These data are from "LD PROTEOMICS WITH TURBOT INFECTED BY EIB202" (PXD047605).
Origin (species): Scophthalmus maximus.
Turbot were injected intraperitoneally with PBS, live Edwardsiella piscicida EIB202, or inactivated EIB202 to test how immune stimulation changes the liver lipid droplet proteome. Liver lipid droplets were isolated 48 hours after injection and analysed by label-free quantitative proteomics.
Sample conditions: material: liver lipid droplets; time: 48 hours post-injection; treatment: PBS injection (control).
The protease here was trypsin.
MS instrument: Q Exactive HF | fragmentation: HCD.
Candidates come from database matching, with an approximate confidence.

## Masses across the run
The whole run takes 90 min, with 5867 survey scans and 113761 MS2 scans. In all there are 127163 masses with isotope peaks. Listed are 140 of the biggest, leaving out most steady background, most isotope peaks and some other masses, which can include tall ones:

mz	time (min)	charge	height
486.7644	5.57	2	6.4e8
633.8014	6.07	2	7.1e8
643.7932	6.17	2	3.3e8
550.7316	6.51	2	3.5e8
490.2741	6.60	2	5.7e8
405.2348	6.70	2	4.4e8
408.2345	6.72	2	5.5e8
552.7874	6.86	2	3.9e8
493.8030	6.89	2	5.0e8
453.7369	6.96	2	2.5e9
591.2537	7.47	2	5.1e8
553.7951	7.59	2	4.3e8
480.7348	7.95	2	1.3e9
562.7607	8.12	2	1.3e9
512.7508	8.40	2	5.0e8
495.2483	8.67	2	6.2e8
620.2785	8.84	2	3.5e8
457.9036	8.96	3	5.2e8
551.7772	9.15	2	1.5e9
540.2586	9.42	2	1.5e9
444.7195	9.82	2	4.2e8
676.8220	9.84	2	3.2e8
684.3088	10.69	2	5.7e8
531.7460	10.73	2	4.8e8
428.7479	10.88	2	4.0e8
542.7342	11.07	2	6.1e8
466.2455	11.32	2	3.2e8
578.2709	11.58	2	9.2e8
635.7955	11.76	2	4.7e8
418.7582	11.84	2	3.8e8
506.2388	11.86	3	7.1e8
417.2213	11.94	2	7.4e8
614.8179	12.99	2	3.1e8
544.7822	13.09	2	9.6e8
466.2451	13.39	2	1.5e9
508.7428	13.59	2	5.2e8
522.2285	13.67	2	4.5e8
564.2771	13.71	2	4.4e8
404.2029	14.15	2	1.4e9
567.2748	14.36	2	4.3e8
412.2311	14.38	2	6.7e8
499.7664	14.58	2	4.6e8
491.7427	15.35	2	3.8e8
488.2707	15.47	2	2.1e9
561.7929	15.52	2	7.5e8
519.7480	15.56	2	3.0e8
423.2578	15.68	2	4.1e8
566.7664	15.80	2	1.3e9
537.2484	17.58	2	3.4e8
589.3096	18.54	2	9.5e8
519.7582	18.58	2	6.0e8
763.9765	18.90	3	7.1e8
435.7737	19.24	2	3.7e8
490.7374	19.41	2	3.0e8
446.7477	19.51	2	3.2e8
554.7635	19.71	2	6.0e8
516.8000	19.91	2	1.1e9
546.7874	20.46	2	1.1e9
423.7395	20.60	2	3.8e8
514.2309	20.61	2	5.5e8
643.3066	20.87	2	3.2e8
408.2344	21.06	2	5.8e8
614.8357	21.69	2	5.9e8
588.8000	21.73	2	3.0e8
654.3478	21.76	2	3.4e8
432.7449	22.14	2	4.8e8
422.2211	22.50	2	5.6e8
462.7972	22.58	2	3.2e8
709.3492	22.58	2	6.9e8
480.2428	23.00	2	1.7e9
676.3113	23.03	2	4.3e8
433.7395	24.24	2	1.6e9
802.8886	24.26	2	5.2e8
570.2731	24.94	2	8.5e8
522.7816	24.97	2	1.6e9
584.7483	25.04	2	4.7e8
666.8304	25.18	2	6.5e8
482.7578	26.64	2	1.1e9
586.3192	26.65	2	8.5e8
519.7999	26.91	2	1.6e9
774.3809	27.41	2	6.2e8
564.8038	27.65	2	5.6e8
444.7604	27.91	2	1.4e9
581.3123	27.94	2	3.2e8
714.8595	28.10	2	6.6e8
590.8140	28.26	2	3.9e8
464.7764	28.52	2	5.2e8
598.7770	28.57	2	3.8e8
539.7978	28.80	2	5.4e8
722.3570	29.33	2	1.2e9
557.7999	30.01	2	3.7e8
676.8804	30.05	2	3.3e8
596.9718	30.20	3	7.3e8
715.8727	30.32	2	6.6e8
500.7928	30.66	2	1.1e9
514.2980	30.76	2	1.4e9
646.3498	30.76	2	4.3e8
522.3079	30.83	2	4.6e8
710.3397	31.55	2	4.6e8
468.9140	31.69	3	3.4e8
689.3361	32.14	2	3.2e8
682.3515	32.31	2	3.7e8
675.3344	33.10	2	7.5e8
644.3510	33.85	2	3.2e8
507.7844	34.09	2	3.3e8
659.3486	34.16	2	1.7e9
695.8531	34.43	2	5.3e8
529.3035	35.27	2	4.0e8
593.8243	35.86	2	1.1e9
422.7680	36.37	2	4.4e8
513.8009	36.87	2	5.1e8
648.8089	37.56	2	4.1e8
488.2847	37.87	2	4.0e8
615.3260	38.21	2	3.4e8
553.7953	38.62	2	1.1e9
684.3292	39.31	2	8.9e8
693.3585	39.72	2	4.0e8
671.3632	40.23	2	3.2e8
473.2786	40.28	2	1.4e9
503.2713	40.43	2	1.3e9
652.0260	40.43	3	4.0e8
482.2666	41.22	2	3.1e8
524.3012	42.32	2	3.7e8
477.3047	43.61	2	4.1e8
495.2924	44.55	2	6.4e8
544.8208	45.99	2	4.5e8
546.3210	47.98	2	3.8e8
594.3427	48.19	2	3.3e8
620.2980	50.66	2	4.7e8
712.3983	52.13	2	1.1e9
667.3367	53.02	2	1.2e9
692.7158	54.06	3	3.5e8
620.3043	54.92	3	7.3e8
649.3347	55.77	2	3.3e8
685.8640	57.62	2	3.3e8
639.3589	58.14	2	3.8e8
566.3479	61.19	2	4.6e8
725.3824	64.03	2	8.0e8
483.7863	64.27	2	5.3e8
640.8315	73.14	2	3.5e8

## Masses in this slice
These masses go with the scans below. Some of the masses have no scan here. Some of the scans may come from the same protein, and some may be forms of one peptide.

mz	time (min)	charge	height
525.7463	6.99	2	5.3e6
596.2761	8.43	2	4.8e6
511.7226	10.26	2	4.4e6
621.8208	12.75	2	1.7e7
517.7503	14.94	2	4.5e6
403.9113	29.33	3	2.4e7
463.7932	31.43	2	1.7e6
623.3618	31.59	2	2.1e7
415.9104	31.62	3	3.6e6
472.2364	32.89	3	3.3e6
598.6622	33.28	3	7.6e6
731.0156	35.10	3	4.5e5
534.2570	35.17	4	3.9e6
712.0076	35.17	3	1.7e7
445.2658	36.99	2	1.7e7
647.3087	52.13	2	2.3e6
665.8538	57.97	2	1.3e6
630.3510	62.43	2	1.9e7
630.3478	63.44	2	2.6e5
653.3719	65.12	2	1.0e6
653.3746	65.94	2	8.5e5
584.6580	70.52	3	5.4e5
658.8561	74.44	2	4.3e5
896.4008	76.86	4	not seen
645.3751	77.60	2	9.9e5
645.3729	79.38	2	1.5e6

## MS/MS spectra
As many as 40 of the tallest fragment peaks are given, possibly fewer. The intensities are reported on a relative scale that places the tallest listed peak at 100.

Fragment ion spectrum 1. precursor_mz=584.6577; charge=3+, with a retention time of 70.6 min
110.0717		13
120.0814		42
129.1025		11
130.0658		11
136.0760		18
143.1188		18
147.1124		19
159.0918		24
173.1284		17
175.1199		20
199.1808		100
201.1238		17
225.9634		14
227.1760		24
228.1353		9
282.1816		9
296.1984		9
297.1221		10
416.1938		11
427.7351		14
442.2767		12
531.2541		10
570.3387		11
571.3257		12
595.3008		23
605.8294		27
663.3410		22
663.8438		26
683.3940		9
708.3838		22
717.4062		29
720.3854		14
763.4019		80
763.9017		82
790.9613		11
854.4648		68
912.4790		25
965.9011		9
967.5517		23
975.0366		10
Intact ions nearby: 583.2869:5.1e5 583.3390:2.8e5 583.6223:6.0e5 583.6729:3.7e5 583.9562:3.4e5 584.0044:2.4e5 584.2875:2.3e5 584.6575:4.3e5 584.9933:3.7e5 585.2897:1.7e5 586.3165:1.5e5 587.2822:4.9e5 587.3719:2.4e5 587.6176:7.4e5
Best match: LISLDGWIHFQAPVR
ID confidence: 0.99
From: ATP-dependent RNA helicase DHX29 (DHX29, A0A6A4SI99)
Interpreted peaks: 110.07 is imm H; 120.08 is imm F; 159.09 is imm W; 173.13 is internal IS-CO; 175.12 is y1; 199.18 is a2; 201.12 is internal IS; 227.18 is b2; 296.20 is b3-H2O; 427.74 is y7^2; 442.28 is y4; 570.34 is y5; 605.83 is y10^2; 663.34 is y11^2; 663.84 is y11^2 iso1; 717.41 is y6; 763.40 is y13^2; 763.90 is y13^2 iso1; 854.46 is y7; 967.55 is y8

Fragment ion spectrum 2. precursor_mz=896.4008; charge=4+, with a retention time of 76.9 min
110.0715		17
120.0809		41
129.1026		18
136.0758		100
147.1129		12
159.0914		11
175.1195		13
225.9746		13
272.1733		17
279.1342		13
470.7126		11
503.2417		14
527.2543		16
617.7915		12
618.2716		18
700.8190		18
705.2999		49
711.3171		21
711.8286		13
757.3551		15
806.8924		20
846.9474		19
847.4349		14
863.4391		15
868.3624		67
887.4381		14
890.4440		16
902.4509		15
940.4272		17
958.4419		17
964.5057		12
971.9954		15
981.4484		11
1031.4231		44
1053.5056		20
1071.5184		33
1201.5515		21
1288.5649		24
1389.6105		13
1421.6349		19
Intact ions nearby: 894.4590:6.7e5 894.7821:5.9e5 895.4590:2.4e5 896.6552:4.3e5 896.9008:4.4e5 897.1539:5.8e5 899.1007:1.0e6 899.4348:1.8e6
Best match: SPWEGAQTTIYC[+57.0215]AVDESLANTSGLYYSDC[+57.0215]APR
ID confidence: 0.90
From: Retinol dehydrogenase 13-like (si:ch211-107o10.3, A0A8D3A3I9)
Interpreted peaks: 136.08 is imm Y; 159.09 is imm W; 175.12 is y1; 272.17 is y2; 503.24 is y4; 527.25 is internal LYYS; 618.27 is y5; 705.30 is y6; 868.36 is y7; 940.43 is b9-H2O; 958.44 is b9; 1031.42 is y8; 1053.51 is b10-H2O; 1071.52 is b10; 1201.55 is y10; 1288.56 is y11; 1389.61 is y12

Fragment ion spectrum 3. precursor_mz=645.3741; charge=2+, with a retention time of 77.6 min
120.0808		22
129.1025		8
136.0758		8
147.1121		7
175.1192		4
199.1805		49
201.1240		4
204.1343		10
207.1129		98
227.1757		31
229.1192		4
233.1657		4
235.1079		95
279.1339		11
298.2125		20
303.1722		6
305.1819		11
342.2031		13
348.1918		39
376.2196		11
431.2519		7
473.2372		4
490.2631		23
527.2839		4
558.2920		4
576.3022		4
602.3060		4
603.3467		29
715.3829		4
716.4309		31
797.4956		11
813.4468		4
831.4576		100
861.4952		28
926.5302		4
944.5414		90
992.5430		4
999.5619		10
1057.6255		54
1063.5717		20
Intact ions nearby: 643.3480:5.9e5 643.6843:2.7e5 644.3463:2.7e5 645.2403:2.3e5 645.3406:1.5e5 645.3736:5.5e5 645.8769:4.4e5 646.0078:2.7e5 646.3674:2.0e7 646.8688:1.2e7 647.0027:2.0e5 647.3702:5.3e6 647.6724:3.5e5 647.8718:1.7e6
Best match: IIAMPLMM[+15.9949]LIK
ID confidence: 0.45
Also possible: IIAMPLM[+15.9949]MLIK, probability 0.40
Same sequence; the site is what is uncertain.
From: Retinol dehydrogenase 13-like (si:ch211-107o10.3, A0A8D3A3I9)
Interpreted peaks (best match): 129.10 is y1-H2O; 147.11 is y1; 199.18 is a2; 227.18 is b2; 298.21 is b3; 431.25 is y7^2; 797.50 is y7-CH4SO; 861.50 is y7; 992.54 is y8; 1063.57 is y9
Apparently also in the isolation window: SFLLDLLNATGK [z=2] - 204.13 is y2; 235.11 is b2; 305.18 is y3; 348.19 is b3; 376.22 is y4; 490.26 is y5; 576.30 is b5; 603.35 is y6; 716.43 is y7; 831.46 is y8; 944.54 is y9; 1057.63 is y10

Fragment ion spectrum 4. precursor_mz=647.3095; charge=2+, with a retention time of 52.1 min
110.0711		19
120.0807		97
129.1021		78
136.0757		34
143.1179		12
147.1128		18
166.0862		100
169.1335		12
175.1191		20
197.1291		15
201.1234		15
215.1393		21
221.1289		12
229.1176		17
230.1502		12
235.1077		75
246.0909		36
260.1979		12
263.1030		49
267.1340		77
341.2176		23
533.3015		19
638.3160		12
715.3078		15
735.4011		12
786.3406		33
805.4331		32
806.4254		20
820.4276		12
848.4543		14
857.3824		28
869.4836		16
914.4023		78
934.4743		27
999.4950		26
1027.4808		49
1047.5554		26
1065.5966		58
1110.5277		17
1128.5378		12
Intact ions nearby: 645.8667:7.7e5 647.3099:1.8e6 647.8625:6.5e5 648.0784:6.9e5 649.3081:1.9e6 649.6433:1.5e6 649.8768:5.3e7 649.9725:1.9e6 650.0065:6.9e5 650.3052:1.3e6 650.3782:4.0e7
Best match: DFVESHAAGLTF
ID confidence: 0.99
From: Retinol dehydrogenase 13-like (si:ch211-107o10.3, A0A8D3A3I9)
Interpreted peaks: 110.07 is imm H; 120.08 is imm F; 166.09 is y1; 197.13 is internal LT-H2O; 201.12 is internal VE-CO; 215.14 is internal LT; 229.12 is internal VE; 235.11 is a2; 263.10 is b2; 267.13 is y2; 638.32 is parent-H2O^2; 715.31 is b6; 786.34 is b7; 857.38 is b8; 914.40 is b9; 999.50 is a10; 1027.48 is b10; 1110.53 is b11-H2O; 1128.54 is b11

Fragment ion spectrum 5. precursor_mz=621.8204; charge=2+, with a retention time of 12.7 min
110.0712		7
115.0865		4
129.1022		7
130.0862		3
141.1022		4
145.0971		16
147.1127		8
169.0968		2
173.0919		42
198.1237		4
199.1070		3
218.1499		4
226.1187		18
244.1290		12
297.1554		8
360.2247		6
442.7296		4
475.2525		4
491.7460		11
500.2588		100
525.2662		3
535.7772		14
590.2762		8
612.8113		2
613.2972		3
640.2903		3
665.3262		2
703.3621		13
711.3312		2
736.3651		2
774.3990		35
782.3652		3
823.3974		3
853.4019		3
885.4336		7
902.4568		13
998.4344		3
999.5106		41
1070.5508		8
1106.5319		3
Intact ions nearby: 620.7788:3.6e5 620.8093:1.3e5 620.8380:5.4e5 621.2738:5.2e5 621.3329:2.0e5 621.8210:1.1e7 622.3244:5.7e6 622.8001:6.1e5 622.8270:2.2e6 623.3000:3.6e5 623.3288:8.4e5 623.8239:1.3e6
Best match: TAAPQALDDAAAK
ID confidence: 0.99
From: Retinol dehydrogenase 13-like (si:ch211-107o10.3, A0A8D3A3I9)
Interpreted peaks: 129.10 is y1-H2O; 130.09 is y1-NH3; 141.10 is internal AP-CO; 145.10 is a2; 147.11 is y1; 169.10 is internal AP; 173.09 is b2; 218.15 is y2; 226.12 is b3-H2O; 244.13 is b3; 297.16 is internal APQ; 360.22 is y4; 442.73 is y9-H2O^2; 475.25 is y5; 491.75 is y10-NH3^2; 500.26 is y10^2; 525.27 is internal PQALD; 535.78 is y11^2; 590.28 is y6; 612.81 is parent-H2O^2; 640.29 is internal PQALDD; 703.36 is y7; 774.40 is y8; 885.43 is y9-NH3; 902.46 is y9; 999.51 is y10; 1070.55 is y11

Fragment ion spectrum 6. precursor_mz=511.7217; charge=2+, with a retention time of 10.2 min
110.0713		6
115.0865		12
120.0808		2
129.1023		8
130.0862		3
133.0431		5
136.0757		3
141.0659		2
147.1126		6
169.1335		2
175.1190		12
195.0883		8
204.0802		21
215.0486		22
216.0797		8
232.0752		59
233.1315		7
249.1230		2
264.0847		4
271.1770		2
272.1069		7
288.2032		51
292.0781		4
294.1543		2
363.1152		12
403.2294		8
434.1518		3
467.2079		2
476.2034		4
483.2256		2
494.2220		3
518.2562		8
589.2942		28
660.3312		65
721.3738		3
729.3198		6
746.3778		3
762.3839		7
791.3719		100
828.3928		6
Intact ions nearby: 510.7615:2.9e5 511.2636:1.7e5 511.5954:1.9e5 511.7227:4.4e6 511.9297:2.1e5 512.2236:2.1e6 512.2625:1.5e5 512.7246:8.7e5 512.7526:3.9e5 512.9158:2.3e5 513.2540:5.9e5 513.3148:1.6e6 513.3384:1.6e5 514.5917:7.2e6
Best match: AC[+57.0215]MAADDIR
ID confidence: 0.99
From: Retinol dehydrogenase 13-like (si:ch211-107o10.3, A0A8D3A3I9)
Interpreted peaks: 133.04 is imm C(cam); 175.12 is y1; 204.08 is a2; 232.08 is b2; 264.08 is internal C[+57.0215]M-CO; 271.18 is y2-NH3; 288.20 is y2; 292.08 is internal C[+57.0215]M; 363.12 is b3; 403.23 is y3; 434.15 is b4; 476.20 is y8^2; 518.26 is y4; 589.29 is y5; 660.33 is y6; 791.37 is y7

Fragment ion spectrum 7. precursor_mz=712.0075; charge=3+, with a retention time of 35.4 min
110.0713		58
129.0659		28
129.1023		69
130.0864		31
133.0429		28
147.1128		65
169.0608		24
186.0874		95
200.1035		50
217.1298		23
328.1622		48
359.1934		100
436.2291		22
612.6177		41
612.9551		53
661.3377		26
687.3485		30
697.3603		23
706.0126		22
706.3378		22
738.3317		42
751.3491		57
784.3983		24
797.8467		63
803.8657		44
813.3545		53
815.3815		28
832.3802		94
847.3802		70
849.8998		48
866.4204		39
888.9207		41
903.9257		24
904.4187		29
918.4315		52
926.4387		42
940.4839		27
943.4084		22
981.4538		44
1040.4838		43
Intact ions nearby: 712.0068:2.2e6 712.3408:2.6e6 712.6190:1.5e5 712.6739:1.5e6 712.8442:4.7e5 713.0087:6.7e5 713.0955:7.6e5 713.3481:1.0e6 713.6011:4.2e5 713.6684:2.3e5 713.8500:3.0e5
Best match: GQIHFDDINLDKDYTPDK
ID confidence: 0.99
From: Retinol dehydrogenase 13-like (si:ch211-107o10.3, A0A8D3A3I9)
Interpreted peaks: 110.07 is imm H; 129.10 is y1-H2O; 130.09 is y1-NH3; 147.11 is y1; 169.06 is b2-NH3; 186.09 is b2; 359.19 is y3; 436.23 is b4; 612.62 is y15^3; 612.96 is y15^3 iso1; 661.34 is y11^2; 706.01 is parent-H2O^3; 706.34 is parent-NH3^3; 738.33 is y6; 813.35 is b7; 849.90 is y14^2; 866.42 is y7; 918.43 is y15^2; 926.44 is b8; 981.45 is y8; 1040.48 is b9

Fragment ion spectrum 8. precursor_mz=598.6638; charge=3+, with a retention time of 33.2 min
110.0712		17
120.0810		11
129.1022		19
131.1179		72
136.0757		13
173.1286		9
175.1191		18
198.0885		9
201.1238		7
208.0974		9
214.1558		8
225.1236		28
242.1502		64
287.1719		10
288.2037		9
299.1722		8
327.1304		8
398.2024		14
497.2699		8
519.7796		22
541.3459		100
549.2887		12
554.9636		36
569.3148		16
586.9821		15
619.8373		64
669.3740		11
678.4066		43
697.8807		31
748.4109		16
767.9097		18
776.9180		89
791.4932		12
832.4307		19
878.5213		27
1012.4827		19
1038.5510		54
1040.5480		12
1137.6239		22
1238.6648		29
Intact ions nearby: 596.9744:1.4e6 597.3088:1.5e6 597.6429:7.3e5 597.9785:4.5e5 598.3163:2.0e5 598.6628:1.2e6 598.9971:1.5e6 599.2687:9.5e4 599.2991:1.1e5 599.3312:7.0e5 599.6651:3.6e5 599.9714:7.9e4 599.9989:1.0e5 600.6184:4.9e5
Best match: LQGTGVTVC[+57.0215]SLHPGVIR
ID confidence: 0.99
From: Retinol dehydrogenase 13-like (si:ch211-107o10.3, A0A8D3A3I9)
Interpreted peaks: 110.07 is imm H; 173.13 is internal VT-CO; 175.12 is y1; 201.12 is internal VT; 214.16 is a2; 225.12 is b2-NH3; 242.15 is b2; 288.20 is y2; 299.17 is b3; 519.78 is y9^2; 541.35 is y5; 569.31 is y10^2; 619.84 is y11^2; 669.37 is y12^2; 678.41 is y6; 697.88 is y13^2; 748.41 is y14^2; 767.91 is y15-H2O^2; 776.92 is y15^2; 791.49 is y7; 832.43 is y16-NH3^2; 878.52 is y8; 1038.55 is y9; 1137.62 is y10; 1238.66 is y11

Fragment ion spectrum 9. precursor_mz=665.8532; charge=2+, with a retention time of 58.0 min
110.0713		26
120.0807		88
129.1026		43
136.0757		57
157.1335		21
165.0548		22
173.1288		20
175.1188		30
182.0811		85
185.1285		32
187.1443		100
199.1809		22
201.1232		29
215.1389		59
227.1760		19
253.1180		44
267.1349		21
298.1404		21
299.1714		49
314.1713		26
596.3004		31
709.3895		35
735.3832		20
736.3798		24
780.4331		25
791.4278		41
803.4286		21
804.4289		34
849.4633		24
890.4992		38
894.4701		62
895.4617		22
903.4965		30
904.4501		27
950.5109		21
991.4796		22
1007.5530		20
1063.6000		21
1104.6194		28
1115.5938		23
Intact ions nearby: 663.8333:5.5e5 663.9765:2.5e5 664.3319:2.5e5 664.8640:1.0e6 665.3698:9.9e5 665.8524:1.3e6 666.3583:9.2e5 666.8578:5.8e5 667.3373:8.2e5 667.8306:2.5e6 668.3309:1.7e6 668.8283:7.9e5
Best match: no confident match

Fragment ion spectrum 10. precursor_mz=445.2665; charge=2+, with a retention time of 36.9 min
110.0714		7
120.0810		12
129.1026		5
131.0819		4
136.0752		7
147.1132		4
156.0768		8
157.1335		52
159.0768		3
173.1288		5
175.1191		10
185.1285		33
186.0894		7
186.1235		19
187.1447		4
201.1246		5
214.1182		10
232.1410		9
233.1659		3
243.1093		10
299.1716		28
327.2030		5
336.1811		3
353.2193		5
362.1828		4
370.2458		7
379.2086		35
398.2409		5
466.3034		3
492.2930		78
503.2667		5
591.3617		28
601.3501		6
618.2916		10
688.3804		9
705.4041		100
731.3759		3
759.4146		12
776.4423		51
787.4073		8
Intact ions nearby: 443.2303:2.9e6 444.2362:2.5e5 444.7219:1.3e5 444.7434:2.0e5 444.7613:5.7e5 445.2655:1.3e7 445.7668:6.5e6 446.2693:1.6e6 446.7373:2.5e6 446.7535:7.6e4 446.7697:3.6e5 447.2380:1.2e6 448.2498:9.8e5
Best match: LANVLFGR
ID confidence: 0.99
From: Retinol dehydrogenase 13-like (si:ch211-107o10.3, A0A8D3A3I9)
Interpreted peaks: 120.08 is imm F; 157.13 is a2; 175.12 is y1; 185.13 is b2; 186.09 is internal AN; 186.12 is internal NV-CO; 214.12 is internal NV; 232.14 is y2; 299.17 is b3; 327.20 is internal NVL; 362.18 is y3-NH3; 370.25 is a4; 379.21 is y3; 398.24 is b4; 492.29 is y4; 591.36 is y5; 688.38 is y6-NH3; 705.40 is y6; 759.41 is y7-NH3; 776.44 is y7

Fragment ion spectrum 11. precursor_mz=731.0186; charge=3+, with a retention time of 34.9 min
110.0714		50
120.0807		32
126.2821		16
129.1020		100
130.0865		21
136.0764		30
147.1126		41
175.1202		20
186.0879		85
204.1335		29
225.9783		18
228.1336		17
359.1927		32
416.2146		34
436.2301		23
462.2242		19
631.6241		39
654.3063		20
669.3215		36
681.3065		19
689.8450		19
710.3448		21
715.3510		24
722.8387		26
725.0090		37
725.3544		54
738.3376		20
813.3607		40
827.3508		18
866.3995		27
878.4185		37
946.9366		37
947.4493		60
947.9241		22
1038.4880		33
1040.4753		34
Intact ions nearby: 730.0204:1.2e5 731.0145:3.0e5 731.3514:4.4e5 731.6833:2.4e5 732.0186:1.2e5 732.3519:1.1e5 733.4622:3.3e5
Relative to scan 7, this peptide measures about 57.03 Da heavier. Recurring here: scan 7's b2, b4, b7, b9, y1, y3 and y6. Shifted by that mass, divided by the ion's charge: scan 7's y8 to 1038.49, y11^2 to 689.85, y14^2 to 878.42, y15^2 to 946.94, y15^3 to 631.62.
Best match: GQIHFDDINLDK[+57.0215]DYTPDK
ID confidence: 0.55
Also possible: GQIHFDDINLD[+57.0215]KDYTPDK, probability 0.10; GQIHFDDINLDKD[+57.0215]YTPDK, probability 0.05
Same sequence; the site is what is uncertain.
From: Retinol dehydrogenase 13-like (si:ch211-107o10.3, A0A8D3A3I9), if the peptide is right
Interpreted peaks (best match): 110.07 is imm H; 120.08 is imm F; 129.10 is y1-H2O; 130.09 is y1-NH3; 136.08 is imm Y; 147.11 is y1; 186.09 is b2; 228.13 is internal IN; 359.19 is y3; 436.23 is b4; 462.22 is y7^2; 631.62 is y15^3; 669.32 is y16^3; 681.31 is b6-NH3; 689.85 is y11^2; 725.01 is parent-H2O^3; 738.34 is y6; 813.36 is b7; 866.40 is b14^2; 878.42 is y14^2; 946.94 is y15^2; 1038.49 is y8; 1040.48 is b9

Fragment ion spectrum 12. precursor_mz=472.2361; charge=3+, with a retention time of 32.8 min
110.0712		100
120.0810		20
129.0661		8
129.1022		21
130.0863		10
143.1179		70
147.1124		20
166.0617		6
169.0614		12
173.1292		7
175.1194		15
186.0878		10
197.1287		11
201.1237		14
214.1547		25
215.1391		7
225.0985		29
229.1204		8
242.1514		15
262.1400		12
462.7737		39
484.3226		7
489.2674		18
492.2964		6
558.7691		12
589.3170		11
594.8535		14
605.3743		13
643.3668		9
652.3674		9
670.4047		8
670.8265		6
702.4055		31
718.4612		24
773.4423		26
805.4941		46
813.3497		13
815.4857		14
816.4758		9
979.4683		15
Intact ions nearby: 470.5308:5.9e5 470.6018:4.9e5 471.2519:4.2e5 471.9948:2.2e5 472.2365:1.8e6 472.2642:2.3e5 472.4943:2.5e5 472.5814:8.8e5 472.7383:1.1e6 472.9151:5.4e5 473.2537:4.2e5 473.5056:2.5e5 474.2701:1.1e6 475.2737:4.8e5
Compared with scan 7, this peptide measures about 719.31 Da lighter. Recurring here: that scan's b2, b7 and y1. Shifted by that mass, divided by the ion's charge: that scan's y8 to 262.14 (y2 here), y15^2 to 558.77 (y9^2 here).
Best match: GQIHFDDINLDK
ID confidence: 0.99
From: Retinol dehydrogenase 13-like (si:ch211-107o10.3, A0A8D3A3I9)
Interpreted peaks: 110.07 is imm H; 120.08 is imm F; 129.10 is y1-H2O; 130.09 is y1-NH3; 147.11 is y1; 169.06 is b2-NH3; 186.09 is b2; 262.14 is y2; 489.27 is y4; 558.77 is y9^2; 670.83 is y11-NH3^2; 813.35 is b7; 979.47 is y8

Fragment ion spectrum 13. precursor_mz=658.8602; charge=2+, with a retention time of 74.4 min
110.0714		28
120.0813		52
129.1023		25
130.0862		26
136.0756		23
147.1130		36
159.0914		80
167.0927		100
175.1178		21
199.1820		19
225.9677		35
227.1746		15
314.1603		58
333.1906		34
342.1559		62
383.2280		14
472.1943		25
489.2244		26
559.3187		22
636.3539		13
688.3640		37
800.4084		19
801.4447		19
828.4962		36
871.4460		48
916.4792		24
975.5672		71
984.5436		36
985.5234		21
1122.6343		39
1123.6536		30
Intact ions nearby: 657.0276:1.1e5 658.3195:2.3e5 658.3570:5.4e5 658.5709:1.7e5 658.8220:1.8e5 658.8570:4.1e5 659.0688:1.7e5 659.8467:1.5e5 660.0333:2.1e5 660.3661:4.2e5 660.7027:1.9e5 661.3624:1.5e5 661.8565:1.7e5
Best match: H[+57.0215]FFPTLALWK
ID confidence: 0.55
Also possible: [+57.0215]-HFFPTLALWK, probability 0.35
Same sequence; the site is what is uncertain.
From: Retinol dehydrogenase 13-like (si:ch211-107o10.3, A0A8D3A3I9)
Interpreted peaks (best match): 110.07 is imm H; 120.08 is imm F; 129.10 is y1-H2O; 130.09 is y1-NH3; 147.11 is y1; 159.09 is imm W; 167.09 is a1; 314.16 is a2; 333.19 is y2; 342.16 is b2; 383.23 is internal PTLA; 489.22 is b3; 800.41 is b6; 828.50 is y7; 871.45 is b7; 975.57 is y8; 1122.63 is y9

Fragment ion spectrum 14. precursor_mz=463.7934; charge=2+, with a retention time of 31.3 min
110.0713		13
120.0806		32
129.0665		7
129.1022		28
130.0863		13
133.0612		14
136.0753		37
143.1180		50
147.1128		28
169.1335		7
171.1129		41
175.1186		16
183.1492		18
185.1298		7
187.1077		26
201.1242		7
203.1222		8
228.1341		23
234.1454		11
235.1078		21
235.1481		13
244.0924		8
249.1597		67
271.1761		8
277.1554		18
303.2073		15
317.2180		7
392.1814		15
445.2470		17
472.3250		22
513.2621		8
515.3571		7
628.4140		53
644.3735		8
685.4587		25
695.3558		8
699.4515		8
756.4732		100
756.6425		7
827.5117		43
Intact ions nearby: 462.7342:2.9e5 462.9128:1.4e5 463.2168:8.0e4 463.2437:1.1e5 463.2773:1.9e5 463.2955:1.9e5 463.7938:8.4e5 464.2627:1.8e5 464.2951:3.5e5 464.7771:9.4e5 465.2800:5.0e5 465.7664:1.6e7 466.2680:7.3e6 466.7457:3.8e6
Best match: VAGAGVLALR
ID confidence: 0.99
From: Retinol dehydrogenase 13-like (si:ch211-107o10.3, A0A8D3A3I9)
Interpreted peaks: 129.07 is internal AG; 143.12 is a2; 171.11 is b2; 175.12 is y1; 185.13 is internal LA; 228.13 is b3; 271.18 is y2-NH3; 472.33 is y4; 628.41 is y6; 699.45 is y7; 756.47 is y8; 827.51 is y9

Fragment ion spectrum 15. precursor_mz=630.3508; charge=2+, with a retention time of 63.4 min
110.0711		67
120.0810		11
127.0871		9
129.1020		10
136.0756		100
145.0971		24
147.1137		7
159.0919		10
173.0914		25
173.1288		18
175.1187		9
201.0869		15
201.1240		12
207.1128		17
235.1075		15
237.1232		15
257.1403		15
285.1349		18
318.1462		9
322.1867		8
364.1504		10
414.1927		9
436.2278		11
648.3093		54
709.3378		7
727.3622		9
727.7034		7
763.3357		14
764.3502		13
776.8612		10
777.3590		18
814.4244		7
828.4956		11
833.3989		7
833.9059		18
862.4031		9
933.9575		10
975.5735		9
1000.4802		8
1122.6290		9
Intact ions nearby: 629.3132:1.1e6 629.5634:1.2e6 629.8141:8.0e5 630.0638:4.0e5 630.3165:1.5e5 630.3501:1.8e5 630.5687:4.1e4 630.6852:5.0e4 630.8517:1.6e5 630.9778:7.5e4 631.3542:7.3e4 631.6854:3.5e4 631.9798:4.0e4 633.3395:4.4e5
Best match: HFFPTLALWK
ID confidence: 0.99
From: Retinol dehydrogenase 13-like (si:ch211-107o10.3, A0A8D3A3I9)
Interpreted peaks: 110.07 is imm H; 120.08 is imm F; 129.10 is y1-H2O; 147.11 is y1; 159.09 is imm W; 257.14 is a2; 285.13 is b2; 414.19 is b3-H2O; 814.42 is b7; 828.50 is y7; 975.57 is y8; 1122.63 is y9

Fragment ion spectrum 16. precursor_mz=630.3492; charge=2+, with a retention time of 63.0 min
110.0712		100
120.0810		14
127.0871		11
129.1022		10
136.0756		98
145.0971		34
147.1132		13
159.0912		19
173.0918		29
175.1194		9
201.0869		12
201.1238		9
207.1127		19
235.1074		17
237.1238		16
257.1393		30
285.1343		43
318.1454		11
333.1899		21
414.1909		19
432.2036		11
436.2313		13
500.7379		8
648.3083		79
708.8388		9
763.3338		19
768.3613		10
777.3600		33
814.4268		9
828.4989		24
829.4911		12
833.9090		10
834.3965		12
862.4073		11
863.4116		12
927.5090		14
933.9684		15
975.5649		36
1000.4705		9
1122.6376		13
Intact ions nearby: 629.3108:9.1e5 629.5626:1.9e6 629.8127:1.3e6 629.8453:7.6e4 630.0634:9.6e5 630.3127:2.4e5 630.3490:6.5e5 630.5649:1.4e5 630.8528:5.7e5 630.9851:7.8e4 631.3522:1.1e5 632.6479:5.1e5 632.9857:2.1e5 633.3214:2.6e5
Same precursor as scan 15 and at about the same time. The peaks in common include scan 15's b2, b7, y1, y7, y8 and y9.
Best match: HFFPTLALWK
ID confidence: 0.99
From: Retinol dehydrogenase 13-like (si:ch211-107o10.3, A0A8D3A3I9)
Interpreted peaks: 110.07 is imm H; 120.08 is imm F; 129.10 is y1-H2O; 147.11 is y1; 159.09 is imm W; 257.14 is a2; 285.13 is b2; 333.19 is y2; 414.19 is b3-H2O; 432.20 is b3; 814.43 is b7; 828.50 is y7; 927.51 is b8; 975.56 is y8; 1122.64 is y9

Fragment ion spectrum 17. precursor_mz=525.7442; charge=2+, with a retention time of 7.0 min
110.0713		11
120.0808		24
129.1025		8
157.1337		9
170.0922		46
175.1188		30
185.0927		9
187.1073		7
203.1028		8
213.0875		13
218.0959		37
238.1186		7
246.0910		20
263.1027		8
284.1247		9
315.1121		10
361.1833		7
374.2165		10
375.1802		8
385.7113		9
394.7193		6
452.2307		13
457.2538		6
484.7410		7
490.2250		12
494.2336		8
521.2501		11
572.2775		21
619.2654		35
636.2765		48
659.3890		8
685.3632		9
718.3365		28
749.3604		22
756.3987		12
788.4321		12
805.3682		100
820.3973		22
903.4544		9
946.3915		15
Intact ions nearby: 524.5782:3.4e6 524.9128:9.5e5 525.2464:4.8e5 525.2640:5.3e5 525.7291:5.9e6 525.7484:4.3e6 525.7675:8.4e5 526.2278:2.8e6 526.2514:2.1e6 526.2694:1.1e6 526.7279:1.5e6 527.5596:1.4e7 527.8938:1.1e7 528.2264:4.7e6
Best match: ETALDM[+15.9949]AQR
ID confidence: 0.90
From: Retinol dehydrogenase 13-like (si:ch211-107o10.3, A0A8D3A3I9)
Interpreted peaks: 175.12 is y1; 203.10 is a2; 213.09 is b2-H2O; 284.12 is b3-H2O; 374.22 is y3; 375.18 is y6^2; 457.25 is y4-CH4SO; 521.25 is y4; 572.28 is y5-CH4SO; 636.28 is y5; 685.36 is y6-CH4SO; 749.36 is y6; 756.40 is y7-CH4SO; 820.40 is y7
Apparently also in the isolation window: NMSVEEADR [z=2] - 246.09 is b2; 361.18 is y3; 490.23 is y4; 619.27 is y5; 718.34 is y6; 805.37 is y7

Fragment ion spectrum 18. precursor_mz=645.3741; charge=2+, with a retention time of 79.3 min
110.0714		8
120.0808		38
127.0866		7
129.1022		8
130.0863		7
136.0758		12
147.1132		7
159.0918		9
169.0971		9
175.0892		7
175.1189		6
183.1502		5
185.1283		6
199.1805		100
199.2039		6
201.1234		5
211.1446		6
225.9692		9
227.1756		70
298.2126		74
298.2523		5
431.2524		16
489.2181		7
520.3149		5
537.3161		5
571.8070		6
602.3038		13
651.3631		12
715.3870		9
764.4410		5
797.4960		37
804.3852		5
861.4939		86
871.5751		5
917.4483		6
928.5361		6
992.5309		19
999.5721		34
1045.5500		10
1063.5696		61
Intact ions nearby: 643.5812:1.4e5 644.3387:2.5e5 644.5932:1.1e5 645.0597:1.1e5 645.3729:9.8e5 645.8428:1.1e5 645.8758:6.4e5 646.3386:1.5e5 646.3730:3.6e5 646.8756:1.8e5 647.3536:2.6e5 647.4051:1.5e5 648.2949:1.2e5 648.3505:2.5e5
Best match: IIAMPLMM[+15.9949]LIK
ID confidence: 0.95
From: Retinol dehydrogenase 13-like (si:ch211-107o10.3, A0A8D3A3I9)
Interpreted peaks: 129.10 is y1-H2O; 130.09 is y1-NH3; 147.11 is y1; 183.15 is internal PL-CO; 185.13 is internal IA; 199.18 is a2; 211.14 is internal PL; 227.18 is b2; 298.21 is b3; 431.25 is y7^2; 489.22 is internal PLMM[+15.9949]; 520.31 is y4; 602.30 is internal PLMM[+15.9949]L; 651.36 is y5; 715.39 is internal PLMM[+15.9949]LI; 764.44 is y6; 797.50 is y7-CH4SO; 861.49 is y7; 928.54 is y8-CH4SO; 992.53 is y8; 999.57 is y9-CH4SO; 1063.57 is y9

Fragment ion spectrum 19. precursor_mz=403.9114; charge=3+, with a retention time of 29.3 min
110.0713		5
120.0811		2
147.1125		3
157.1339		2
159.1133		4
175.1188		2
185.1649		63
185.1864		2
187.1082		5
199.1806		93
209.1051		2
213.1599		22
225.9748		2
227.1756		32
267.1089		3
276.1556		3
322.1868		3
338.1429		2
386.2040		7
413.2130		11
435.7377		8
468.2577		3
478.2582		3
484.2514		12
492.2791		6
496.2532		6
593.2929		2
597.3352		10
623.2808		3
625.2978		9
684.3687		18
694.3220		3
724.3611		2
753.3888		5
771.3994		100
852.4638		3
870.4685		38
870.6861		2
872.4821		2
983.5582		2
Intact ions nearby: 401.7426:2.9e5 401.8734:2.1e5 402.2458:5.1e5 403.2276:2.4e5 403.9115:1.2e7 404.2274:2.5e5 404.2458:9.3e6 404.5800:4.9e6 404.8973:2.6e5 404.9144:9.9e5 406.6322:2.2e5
Best match: IIIVSSLAHEK
ID confidence: 0.99
From: Retinol dehydrogenase 13-like (si:ch211-107o10.3, A0A8D3A3I9)
Interpreted peaks: 110.07 is imm H; 147.11 is y1; 159.11 is internal VS-CO; 185.16 is internal IV-CO; 187.11 is internal VS; 199.18 is a2; 209.11 is internal AH; 213.16 is internal IV; 227.18 is b2; 267.11 is internal HE; 276.16 is y2; 322.19 is internal LAH; 338.14 is internal AHE; 386.20 is y7^2; 413.21 is y3; 435.74 is y8^2; 484.25 is y4; 492.28 is y9^2; 597.34 is y5; 684.37 is y6; 753.39 is y7-H2O; 771.40 is y7; 852.46 is y8-H2O; 870.47 is y8; 983.56 is y9

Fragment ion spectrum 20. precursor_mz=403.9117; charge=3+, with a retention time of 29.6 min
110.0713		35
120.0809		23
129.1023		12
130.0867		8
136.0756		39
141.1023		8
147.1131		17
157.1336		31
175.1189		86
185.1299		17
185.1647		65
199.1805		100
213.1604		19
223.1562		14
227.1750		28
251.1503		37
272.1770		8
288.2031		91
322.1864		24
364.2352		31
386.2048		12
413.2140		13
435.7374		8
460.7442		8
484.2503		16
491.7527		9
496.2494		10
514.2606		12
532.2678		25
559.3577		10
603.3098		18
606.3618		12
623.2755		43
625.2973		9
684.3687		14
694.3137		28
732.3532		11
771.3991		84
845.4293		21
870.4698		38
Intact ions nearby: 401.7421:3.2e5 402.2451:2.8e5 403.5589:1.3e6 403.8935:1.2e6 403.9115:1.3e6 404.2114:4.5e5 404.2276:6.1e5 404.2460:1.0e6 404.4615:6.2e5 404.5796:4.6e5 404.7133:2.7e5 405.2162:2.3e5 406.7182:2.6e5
The same precursor as scan 19 and at about the same time. Recurring here: that scan's y1, y3, y4, y6, y7, y7^2, y8 and y8^2.
Best match: IIIVSSLAHEK
ID confidence: 0.99
From: Retinol dehydrogenase 13-like (si:ch211-107o10.3, A0A8D3A3I9)
Interpreted peaks: 110.07 is imm H; 129.10 is y1-H2O; 130.09 is y1-NH3; 147.11 is y1; 199.18 is a2; 227.18 is b2; 322.19 is internal LAH; 386.20 is y7^2; 413.21 is y3; 435.74 is y8^2; 484.25 is y4; 684.37 is y6; 771.40 is y7; 870.47 is y8
Apparently also in the isolation window: LLHLEAEDLR [z=3] - 175.12 is y1; 288.20 is y2; 364.24 is b3; 603.31 is y5; 606.36 is b5; 732.35 is y6

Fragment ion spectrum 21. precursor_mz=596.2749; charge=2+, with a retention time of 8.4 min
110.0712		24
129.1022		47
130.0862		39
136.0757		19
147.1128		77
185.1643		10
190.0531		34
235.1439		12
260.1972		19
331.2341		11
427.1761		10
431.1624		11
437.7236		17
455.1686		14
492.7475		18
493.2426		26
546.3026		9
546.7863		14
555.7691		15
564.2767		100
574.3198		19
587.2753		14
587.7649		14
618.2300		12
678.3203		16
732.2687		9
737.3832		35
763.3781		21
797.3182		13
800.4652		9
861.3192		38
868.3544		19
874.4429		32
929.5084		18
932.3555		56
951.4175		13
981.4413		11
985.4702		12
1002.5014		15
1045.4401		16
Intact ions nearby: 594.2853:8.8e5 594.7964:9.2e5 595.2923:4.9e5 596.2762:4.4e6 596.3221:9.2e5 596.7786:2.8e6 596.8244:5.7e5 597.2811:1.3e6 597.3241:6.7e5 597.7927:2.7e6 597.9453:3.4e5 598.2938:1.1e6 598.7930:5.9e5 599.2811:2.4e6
Best match: [+42.0106]-M[+15.9949]QHYNEAIK
ID confidence: 0.99
From: Retinol dehydrogenase 13-like (si:ch211-107o10.3, A0A8D3A3I9)
Interpreted peaks: 110.07 is imm H; 129.10 is y1-H2O; 130.09 is y1-NH3; 136.08 is imm Y; 147.11 is y1; 190.05 is b1; 260.20 is y2; 331.23 is y3; 427.18 is a3; 431.16 is b6^2; 437.72 is y7^2; 455.17 is b3; 492.75 is y8-H2O^2; 493.24 is y8-NH3^2; 564.28 is parent-CH4SO^2; 574.32 is y5; 587.28 is parent-H2O^2; 587.76 is parent-NH3^2; 618.23 is b4; 737.38 is y6; 797.32 is b6-CH4SO; 861.32 is b6; 868.35 is b7-CH4SO; 874.44 is y7; 932.36 is b7; 981.44 is b8-CH4SO; 985.47 is y8-NH3; 1002.50 is y8; 1045.44 is b8

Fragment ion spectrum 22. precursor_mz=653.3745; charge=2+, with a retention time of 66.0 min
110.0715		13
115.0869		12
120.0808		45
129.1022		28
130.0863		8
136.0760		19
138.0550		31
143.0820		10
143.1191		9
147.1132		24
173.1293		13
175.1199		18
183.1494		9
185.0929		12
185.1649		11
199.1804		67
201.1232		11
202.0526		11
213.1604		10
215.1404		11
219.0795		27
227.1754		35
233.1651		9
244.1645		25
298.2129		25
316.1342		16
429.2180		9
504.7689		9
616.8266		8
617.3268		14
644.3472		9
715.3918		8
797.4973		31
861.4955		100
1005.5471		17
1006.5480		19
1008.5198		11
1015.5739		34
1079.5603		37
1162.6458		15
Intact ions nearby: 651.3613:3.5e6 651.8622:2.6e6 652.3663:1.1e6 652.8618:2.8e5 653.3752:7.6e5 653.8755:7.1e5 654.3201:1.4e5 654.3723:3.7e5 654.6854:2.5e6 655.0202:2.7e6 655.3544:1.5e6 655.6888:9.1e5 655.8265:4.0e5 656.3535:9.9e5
Best match: IIAM[+15.9949]PLMM[+15.9949]LIK
ID confidence: 0.50
Also possible: IIAM[+15.9949]PLM[+15.9949]MLIK, probability 0.40
Same sequence; the site is what is uncertain.
From: Retinol dehydrogenase 13-like (si:ch211-107o10.3, A0A8D3A3I9)
Interpreted peaks (best match): 129.10 is y1-H2O; 130.09 is y1-NH3; 147.11 is y1; 199.18 is a2; 227.18 is b2; 298.21 is b3; 316.13 is internal AM[+15.9949]P; 429.22 is internal IAM[+15.9949]P; 504.77 is y8^2; 715.39 is internal PLMM[+15.9949]LI; 797.50 is y7-CH4SO; 861.50 is y7; 1015.57 is y9-CH4SO; 1079.56 is y9

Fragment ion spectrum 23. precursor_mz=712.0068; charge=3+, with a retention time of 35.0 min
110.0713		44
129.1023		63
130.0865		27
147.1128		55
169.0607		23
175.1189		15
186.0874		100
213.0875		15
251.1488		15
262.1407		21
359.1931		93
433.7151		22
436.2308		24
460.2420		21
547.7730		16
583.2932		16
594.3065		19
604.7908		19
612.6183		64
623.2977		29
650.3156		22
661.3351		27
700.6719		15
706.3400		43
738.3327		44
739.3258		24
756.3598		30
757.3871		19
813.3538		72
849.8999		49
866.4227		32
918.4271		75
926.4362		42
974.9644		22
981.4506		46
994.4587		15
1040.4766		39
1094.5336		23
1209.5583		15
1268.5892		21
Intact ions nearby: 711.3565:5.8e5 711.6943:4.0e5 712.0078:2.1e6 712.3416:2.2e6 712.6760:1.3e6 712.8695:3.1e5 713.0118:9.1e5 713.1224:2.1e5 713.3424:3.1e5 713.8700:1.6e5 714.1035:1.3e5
Same precursor as scan 7 and at about the same time. The peaks in common include that scan's y3, y6, y7, y8, y11^2, y14^2, y15^2 and y15^3.
Best match: GQIHFDDINLDKDYTPDK
ID confidence: 0.99
From: Retinol dehydrogenase 13-like (si:ch211-107o10.3, A0A8D3A3I9)
Interpreted peaks: 110.07 is imm H; 129.10 is y1-H2O; 130.09 is y1-NH3; 147.11 is y1; 169.06 is b2-NH3; 186.09 is b2; 213.09 is internal PD; 251.15 is internal IH; 262.14 is y2; 359.19 is y3; 433.72 is y7^2; 436.23 is b4; 460.24 is y4; 547.77 is y9^2; 583.29 is b5; 604.79 is y10^2; 612.62 is y15^3; 623.30 is y5; 650.32 is y16^3; 661.34 is y11^2; 706.34 is parent-NH3^3; 738.33 is y6; 756.36 is b13^2; 813.35 is b7; 849.90 is y14^2; 866.42 is y7; 918.43 is y15^2; 926.44 is b8; 974.96 is y16^2; 981.45 is y8; 994.46 is b17^2; 1040.48 is b9; 1094.53 is y9; 1268.59 is b11

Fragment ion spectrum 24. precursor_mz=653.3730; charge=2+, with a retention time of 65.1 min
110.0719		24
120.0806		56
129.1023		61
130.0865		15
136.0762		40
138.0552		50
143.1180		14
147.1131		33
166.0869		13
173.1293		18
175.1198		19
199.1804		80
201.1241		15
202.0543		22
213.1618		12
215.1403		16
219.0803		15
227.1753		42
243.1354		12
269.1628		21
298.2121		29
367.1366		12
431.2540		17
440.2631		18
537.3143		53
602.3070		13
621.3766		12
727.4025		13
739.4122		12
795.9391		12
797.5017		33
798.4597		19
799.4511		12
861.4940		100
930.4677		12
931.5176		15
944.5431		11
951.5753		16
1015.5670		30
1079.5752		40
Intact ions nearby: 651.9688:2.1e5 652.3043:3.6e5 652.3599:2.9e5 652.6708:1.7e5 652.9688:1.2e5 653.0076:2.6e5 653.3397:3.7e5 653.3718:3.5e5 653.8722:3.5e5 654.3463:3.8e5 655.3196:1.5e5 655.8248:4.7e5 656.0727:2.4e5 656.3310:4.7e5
Compared with scan 18, the neutral mass is about 16.00 Da heavier. Recurring here: that scan's b2, b3, y1, y7 and y7^2. Moved by the same mass: that scan's y9 to 1079.58.
Best match: IIAM[+15.9949]PLMM[+15.9949]LIK
ID confidence: 0.50
Also possible: IIAM[+15.9949]PLM[+15.9949]MLIK, probability 0.35
Same sequence; the site is what is uncertain.
From: Retinol dehydrogenase 13-like (si:ch211-107o10.3, A0A8D3A3I9)
Interpreted peaks (best match): 129.10 is y1-H2O; 130.09 is y1-NH3; 147.11 is y1; 199.18 is a2; 227.18 is b2; 298.21 is b3; 431.25 is y7^2; 602.31 is internal PLMM[+15.9949]L; 621.38 is parent-CH4SO^2; 797.50 is y7-CH4SO; 861.49 is y7; 1015.57 is y9-CH4SO; 1079.58 is y9

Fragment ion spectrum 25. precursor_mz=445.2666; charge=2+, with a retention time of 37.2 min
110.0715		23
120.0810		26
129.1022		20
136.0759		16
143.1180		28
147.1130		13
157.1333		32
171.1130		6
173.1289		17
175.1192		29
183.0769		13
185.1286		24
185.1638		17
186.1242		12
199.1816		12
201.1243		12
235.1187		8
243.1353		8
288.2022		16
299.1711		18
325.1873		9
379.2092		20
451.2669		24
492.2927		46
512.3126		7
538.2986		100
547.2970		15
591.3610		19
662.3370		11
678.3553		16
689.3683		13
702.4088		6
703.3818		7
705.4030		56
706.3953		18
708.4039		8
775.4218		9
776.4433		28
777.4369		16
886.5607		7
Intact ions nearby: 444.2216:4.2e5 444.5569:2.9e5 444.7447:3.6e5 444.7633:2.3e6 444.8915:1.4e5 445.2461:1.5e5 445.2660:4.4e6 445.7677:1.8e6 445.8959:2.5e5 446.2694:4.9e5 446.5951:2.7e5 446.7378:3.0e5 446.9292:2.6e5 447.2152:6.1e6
The same precursor as scan 10 and at about the same time. Shared peaks include scan 10's b2, b3, y1, y3, y4, y5, y6 and y7.
Best match: LANVLFGR
ID confidence: 0.99
From: Retinol dehydrogenase 13-like (si:ch211-107o10.3, A0A8D3A3I9)
Interpreted peaks: 120.08 is imm F; 157.13 is a2; 175.12 is y1; 185.13 is b2; 299.17 is b3; 379.21 is y3; 492.29 is y4; 591.36 is y5; 705.40 is y6; 776.44 is y7

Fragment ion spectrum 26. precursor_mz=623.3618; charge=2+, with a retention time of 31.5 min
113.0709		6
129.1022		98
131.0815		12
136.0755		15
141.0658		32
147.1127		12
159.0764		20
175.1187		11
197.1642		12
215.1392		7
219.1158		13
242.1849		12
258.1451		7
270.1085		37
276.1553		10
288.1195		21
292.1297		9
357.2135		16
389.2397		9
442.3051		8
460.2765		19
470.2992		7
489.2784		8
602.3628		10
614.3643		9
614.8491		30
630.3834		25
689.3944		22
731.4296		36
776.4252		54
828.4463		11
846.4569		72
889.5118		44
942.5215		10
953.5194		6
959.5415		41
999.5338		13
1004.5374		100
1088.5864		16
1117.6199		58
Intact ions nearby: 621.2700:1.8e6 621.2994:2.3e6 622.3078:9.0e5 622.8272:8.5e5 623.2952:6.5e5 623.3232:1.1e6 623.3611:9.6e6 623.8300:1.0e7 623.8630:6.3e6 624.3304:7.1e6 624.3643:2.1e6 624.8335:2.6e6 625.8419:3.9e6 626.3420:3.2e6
Best match: KLDLSSLQSVR
ID confidence: 0.99
From: Retinol dehydrogenase 13-like (si:ch211-107o10.3, A0A8D3A3I9)
Interpreted peaks: 175.12 is y1; 242.18 is b2; 357.21 is b3; 442.31 is a4; 470.30 is b4; 489.28 is y4; 602.36 is y5; 614.85 is parent-NH3^2; 689.39 is y6; 776.43 is y7; 889.51 is y8; 1004.54 is y9; 1117.62 is y10
Apparently also in the isolation window: GTELDTGIALEK [z=2] - 147.11 is y1; 159.08 is b2; 276.16 is y2; 288.12 is b3; 389.24 is y3; 460.28 is y4; 630.38 is y6; 731.43 is y7; 846.46 is y8; 959.54 is y9; 1088.59 is y10

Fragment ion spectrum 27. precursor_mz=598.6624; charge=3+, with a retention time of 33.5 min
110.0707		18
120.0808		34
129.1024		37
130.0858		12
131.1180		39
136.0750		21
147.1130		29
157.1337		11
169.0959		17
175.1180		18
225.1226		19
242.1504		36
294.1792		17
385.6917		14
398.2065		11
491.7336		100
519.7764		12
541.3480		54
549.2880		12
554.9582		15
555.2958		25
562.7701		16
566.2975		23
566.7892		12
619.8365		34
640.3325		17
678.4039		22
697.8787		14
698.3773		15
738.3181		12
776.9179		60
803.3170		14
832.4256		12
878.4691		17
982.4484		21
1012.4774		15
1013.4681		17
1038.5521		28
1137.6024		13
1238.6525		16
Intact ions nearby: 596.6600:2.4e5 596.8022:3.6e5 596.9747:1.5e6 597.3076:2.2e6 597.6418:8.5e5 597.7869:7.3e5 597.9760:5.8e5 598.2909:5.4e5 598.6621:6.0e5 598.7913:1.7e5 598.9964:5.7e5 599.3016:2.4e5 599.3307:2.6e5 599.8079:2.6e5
The same precursor as scan 8 and at about the same time. Recurring here: scan 8's y6, y9, y9^2, y10, y11, y11^2, y13^2 and y15^2.
Best match: LQGTGVTVC[+57.0215]SLHPGVIR
ID confidence: 0.99
From: Retinol dehydrogenase 13-like (si:ch211-107o10.3, A0A8D3A3I9)
Interpreted peaks: 110.07 is imm H; 175.12 is y1; 225.12 is b2-NH3; 242.15 is b2; 519.78 is y9^2; 541.35 is y5; 619.84 is y11^2; 640.33 is b7-NH3; 678.40 is y6; 697.88 is y13^2; 698.38 is y13^2 iso1; 776.92 is y15^2; 832.43 is y16-NH3^2; 1038.55 is y9; 1137.60 is y10; 1238.65 is y11

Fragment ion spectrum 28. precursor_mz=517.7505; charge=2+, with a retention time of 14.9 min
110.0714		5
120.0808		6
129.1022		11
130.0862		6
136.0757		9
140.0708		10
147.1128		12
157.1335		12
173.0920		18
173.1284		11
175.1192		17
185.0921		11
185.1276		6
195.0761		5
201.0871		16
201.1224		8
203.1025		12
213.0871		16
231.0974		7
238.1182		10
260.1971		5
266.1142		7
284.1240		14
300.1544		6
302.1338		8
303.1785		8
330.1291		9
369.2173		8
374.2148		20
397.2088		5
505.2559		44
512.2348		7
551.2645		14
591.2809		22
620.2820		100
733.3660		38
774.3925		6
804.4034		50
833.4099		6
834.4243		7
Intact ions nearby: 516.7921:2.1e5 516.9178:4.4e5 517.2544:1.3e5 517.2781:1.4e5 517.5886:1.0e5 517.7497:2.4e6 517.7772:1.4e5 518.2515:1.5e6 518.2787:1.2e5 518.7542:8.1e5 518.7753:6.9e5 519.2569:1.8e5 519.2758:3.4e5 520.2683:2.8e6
Compared with scan 17, the neutral mass is about 15.99 Da lighter. The peaks in common include scan 17's y1 and y3. Moved by the same mass: that scan's y4 to 505.26, y5 to 620.28, y6 to 733.37, y7 to 804.40.
Best match: ETALDMAQR
ID confidence: 0.99
From: Retinol dehydrogenase 13-like (si:ch211-107o10.3, A0A8D3A3I9)
Interpreted peaks: 157.13 is internal AL-CO; 173.09 is internal TA; 175.12 is y1; 185.13 is internal AL; 203.10 is a2; 213.09 is b2-H2O; 231.10 is b2; 284.12 is b3-H2O; 300.15 is internal ALD; 302.13 is b3; 303.18 is y2; 374.21 is y3; 397.21 is b4-H2O; 505.26 is y4; 512.23 is b5-H2O; 620.28 is y5; 733.37 is y6; 804.40 is y7

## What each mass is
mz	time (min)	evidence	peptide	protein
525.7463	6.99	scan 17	ETALDM[+15.9949]AQR	si:ch211-107o10.3
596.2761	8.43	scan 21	[+42.0106]-M[+15.9949]QHYNEAIK	si:ch211-107o10.3
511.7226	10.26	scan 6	AC[+57.0215]MAADDIR	si:ch211-107o10.3
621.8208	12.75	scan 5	TAAPQALDDAAAK	si:ch211-107o10.3
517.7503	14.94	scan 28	ETALDMAQR	si:ch211-107o10.3
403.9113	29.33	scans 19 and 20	IIIVSSLAHEK	si:ch211-107o10.3
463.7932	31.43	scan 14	VAGAGVLALR	si:ch211-107o10.3
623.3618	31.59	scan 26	KLDLSSLQSVR	si:ch211-107o10.3
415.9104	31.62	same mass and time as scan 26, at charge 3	KLDLSSLQSVR	si:ch211-107o10.3
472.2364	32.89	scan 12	GQIHFDDINLDK	si:ch211-107o10.3
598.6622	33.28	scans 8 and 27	LQGTGVTVC[+57.0215]SLHPGVIR	si:ch211-107o10.3
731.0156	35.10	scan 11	GQIHFDDINLDK[+57.0215]DYTPDK (uncertain)	si:ch211-107o10.3, if the peptide is right
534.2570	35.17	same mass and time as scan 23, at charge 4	GQIHFDDINLDKDYTPDK	si:ch211-107o10.3
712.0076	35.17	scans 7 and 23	GQIHFDDINLDKDYTPDK	si:ch211-107o10.3
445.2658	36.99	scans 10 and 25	LANVLFGR	si:ch211-107o10.3
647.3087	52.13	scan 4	DFVESHAAGLTF	si:ch211-107o10.3
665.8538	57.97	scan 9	unlabelled	-
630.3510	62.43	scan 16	HFFPTLALWK	si:ch211-107o10.3
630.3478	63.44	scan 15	HFFPTLALWK	si:ch211-107o10.3
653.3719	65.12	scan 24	IIAM[+15.9949]PLMM[+15.9949]LIK (site uncertain)	si:ch211-107o10.3
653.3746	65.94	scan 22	IIAM[+15.9949]PLMM[+15.9949]LIK (site uncertain)	si:ch211-107o10.3
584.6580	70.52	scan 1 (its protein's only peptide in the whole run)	LISLDGWIHFQAPVR	DHX29 (rests on one peptide)
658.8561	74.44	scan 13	H[+57.0215]FFPTLALWK (site uncertain)	si:ch211-107o10.3
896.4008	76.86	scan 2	SPWEGAQTTIYC[+57.0215]AVDESLANTSGLYYSDC[+57.0215]APR	si:ch211-107o10.3
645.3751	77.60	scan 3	IIAMPLMM[+15.9949]LIK (site uncertain)	si:ch211-107o10.3
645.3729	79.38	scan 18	IIAMPLMM[+15.9949]LIK	si:ch211-107o10.3

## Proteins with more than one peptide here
- Scans 2, 3, 4, 5, 6, 7, 8, 10, 12, 13, 14, 15, 16, 17, 18, 19, 20, 21, 22, 23, 24, 25, 26, 27 and 28: 15 peptides of Retinol dehydrogenase 13-like (si:ch211-107o10.3, A0A8D3A3I9). These scans cover residues 1-21, 24-33, 64-72, 86-94, 106-116, 180-208, 215-222, 228-244, 250-259 and 261-316 of its 329 residues. Scan 11 may belong here too.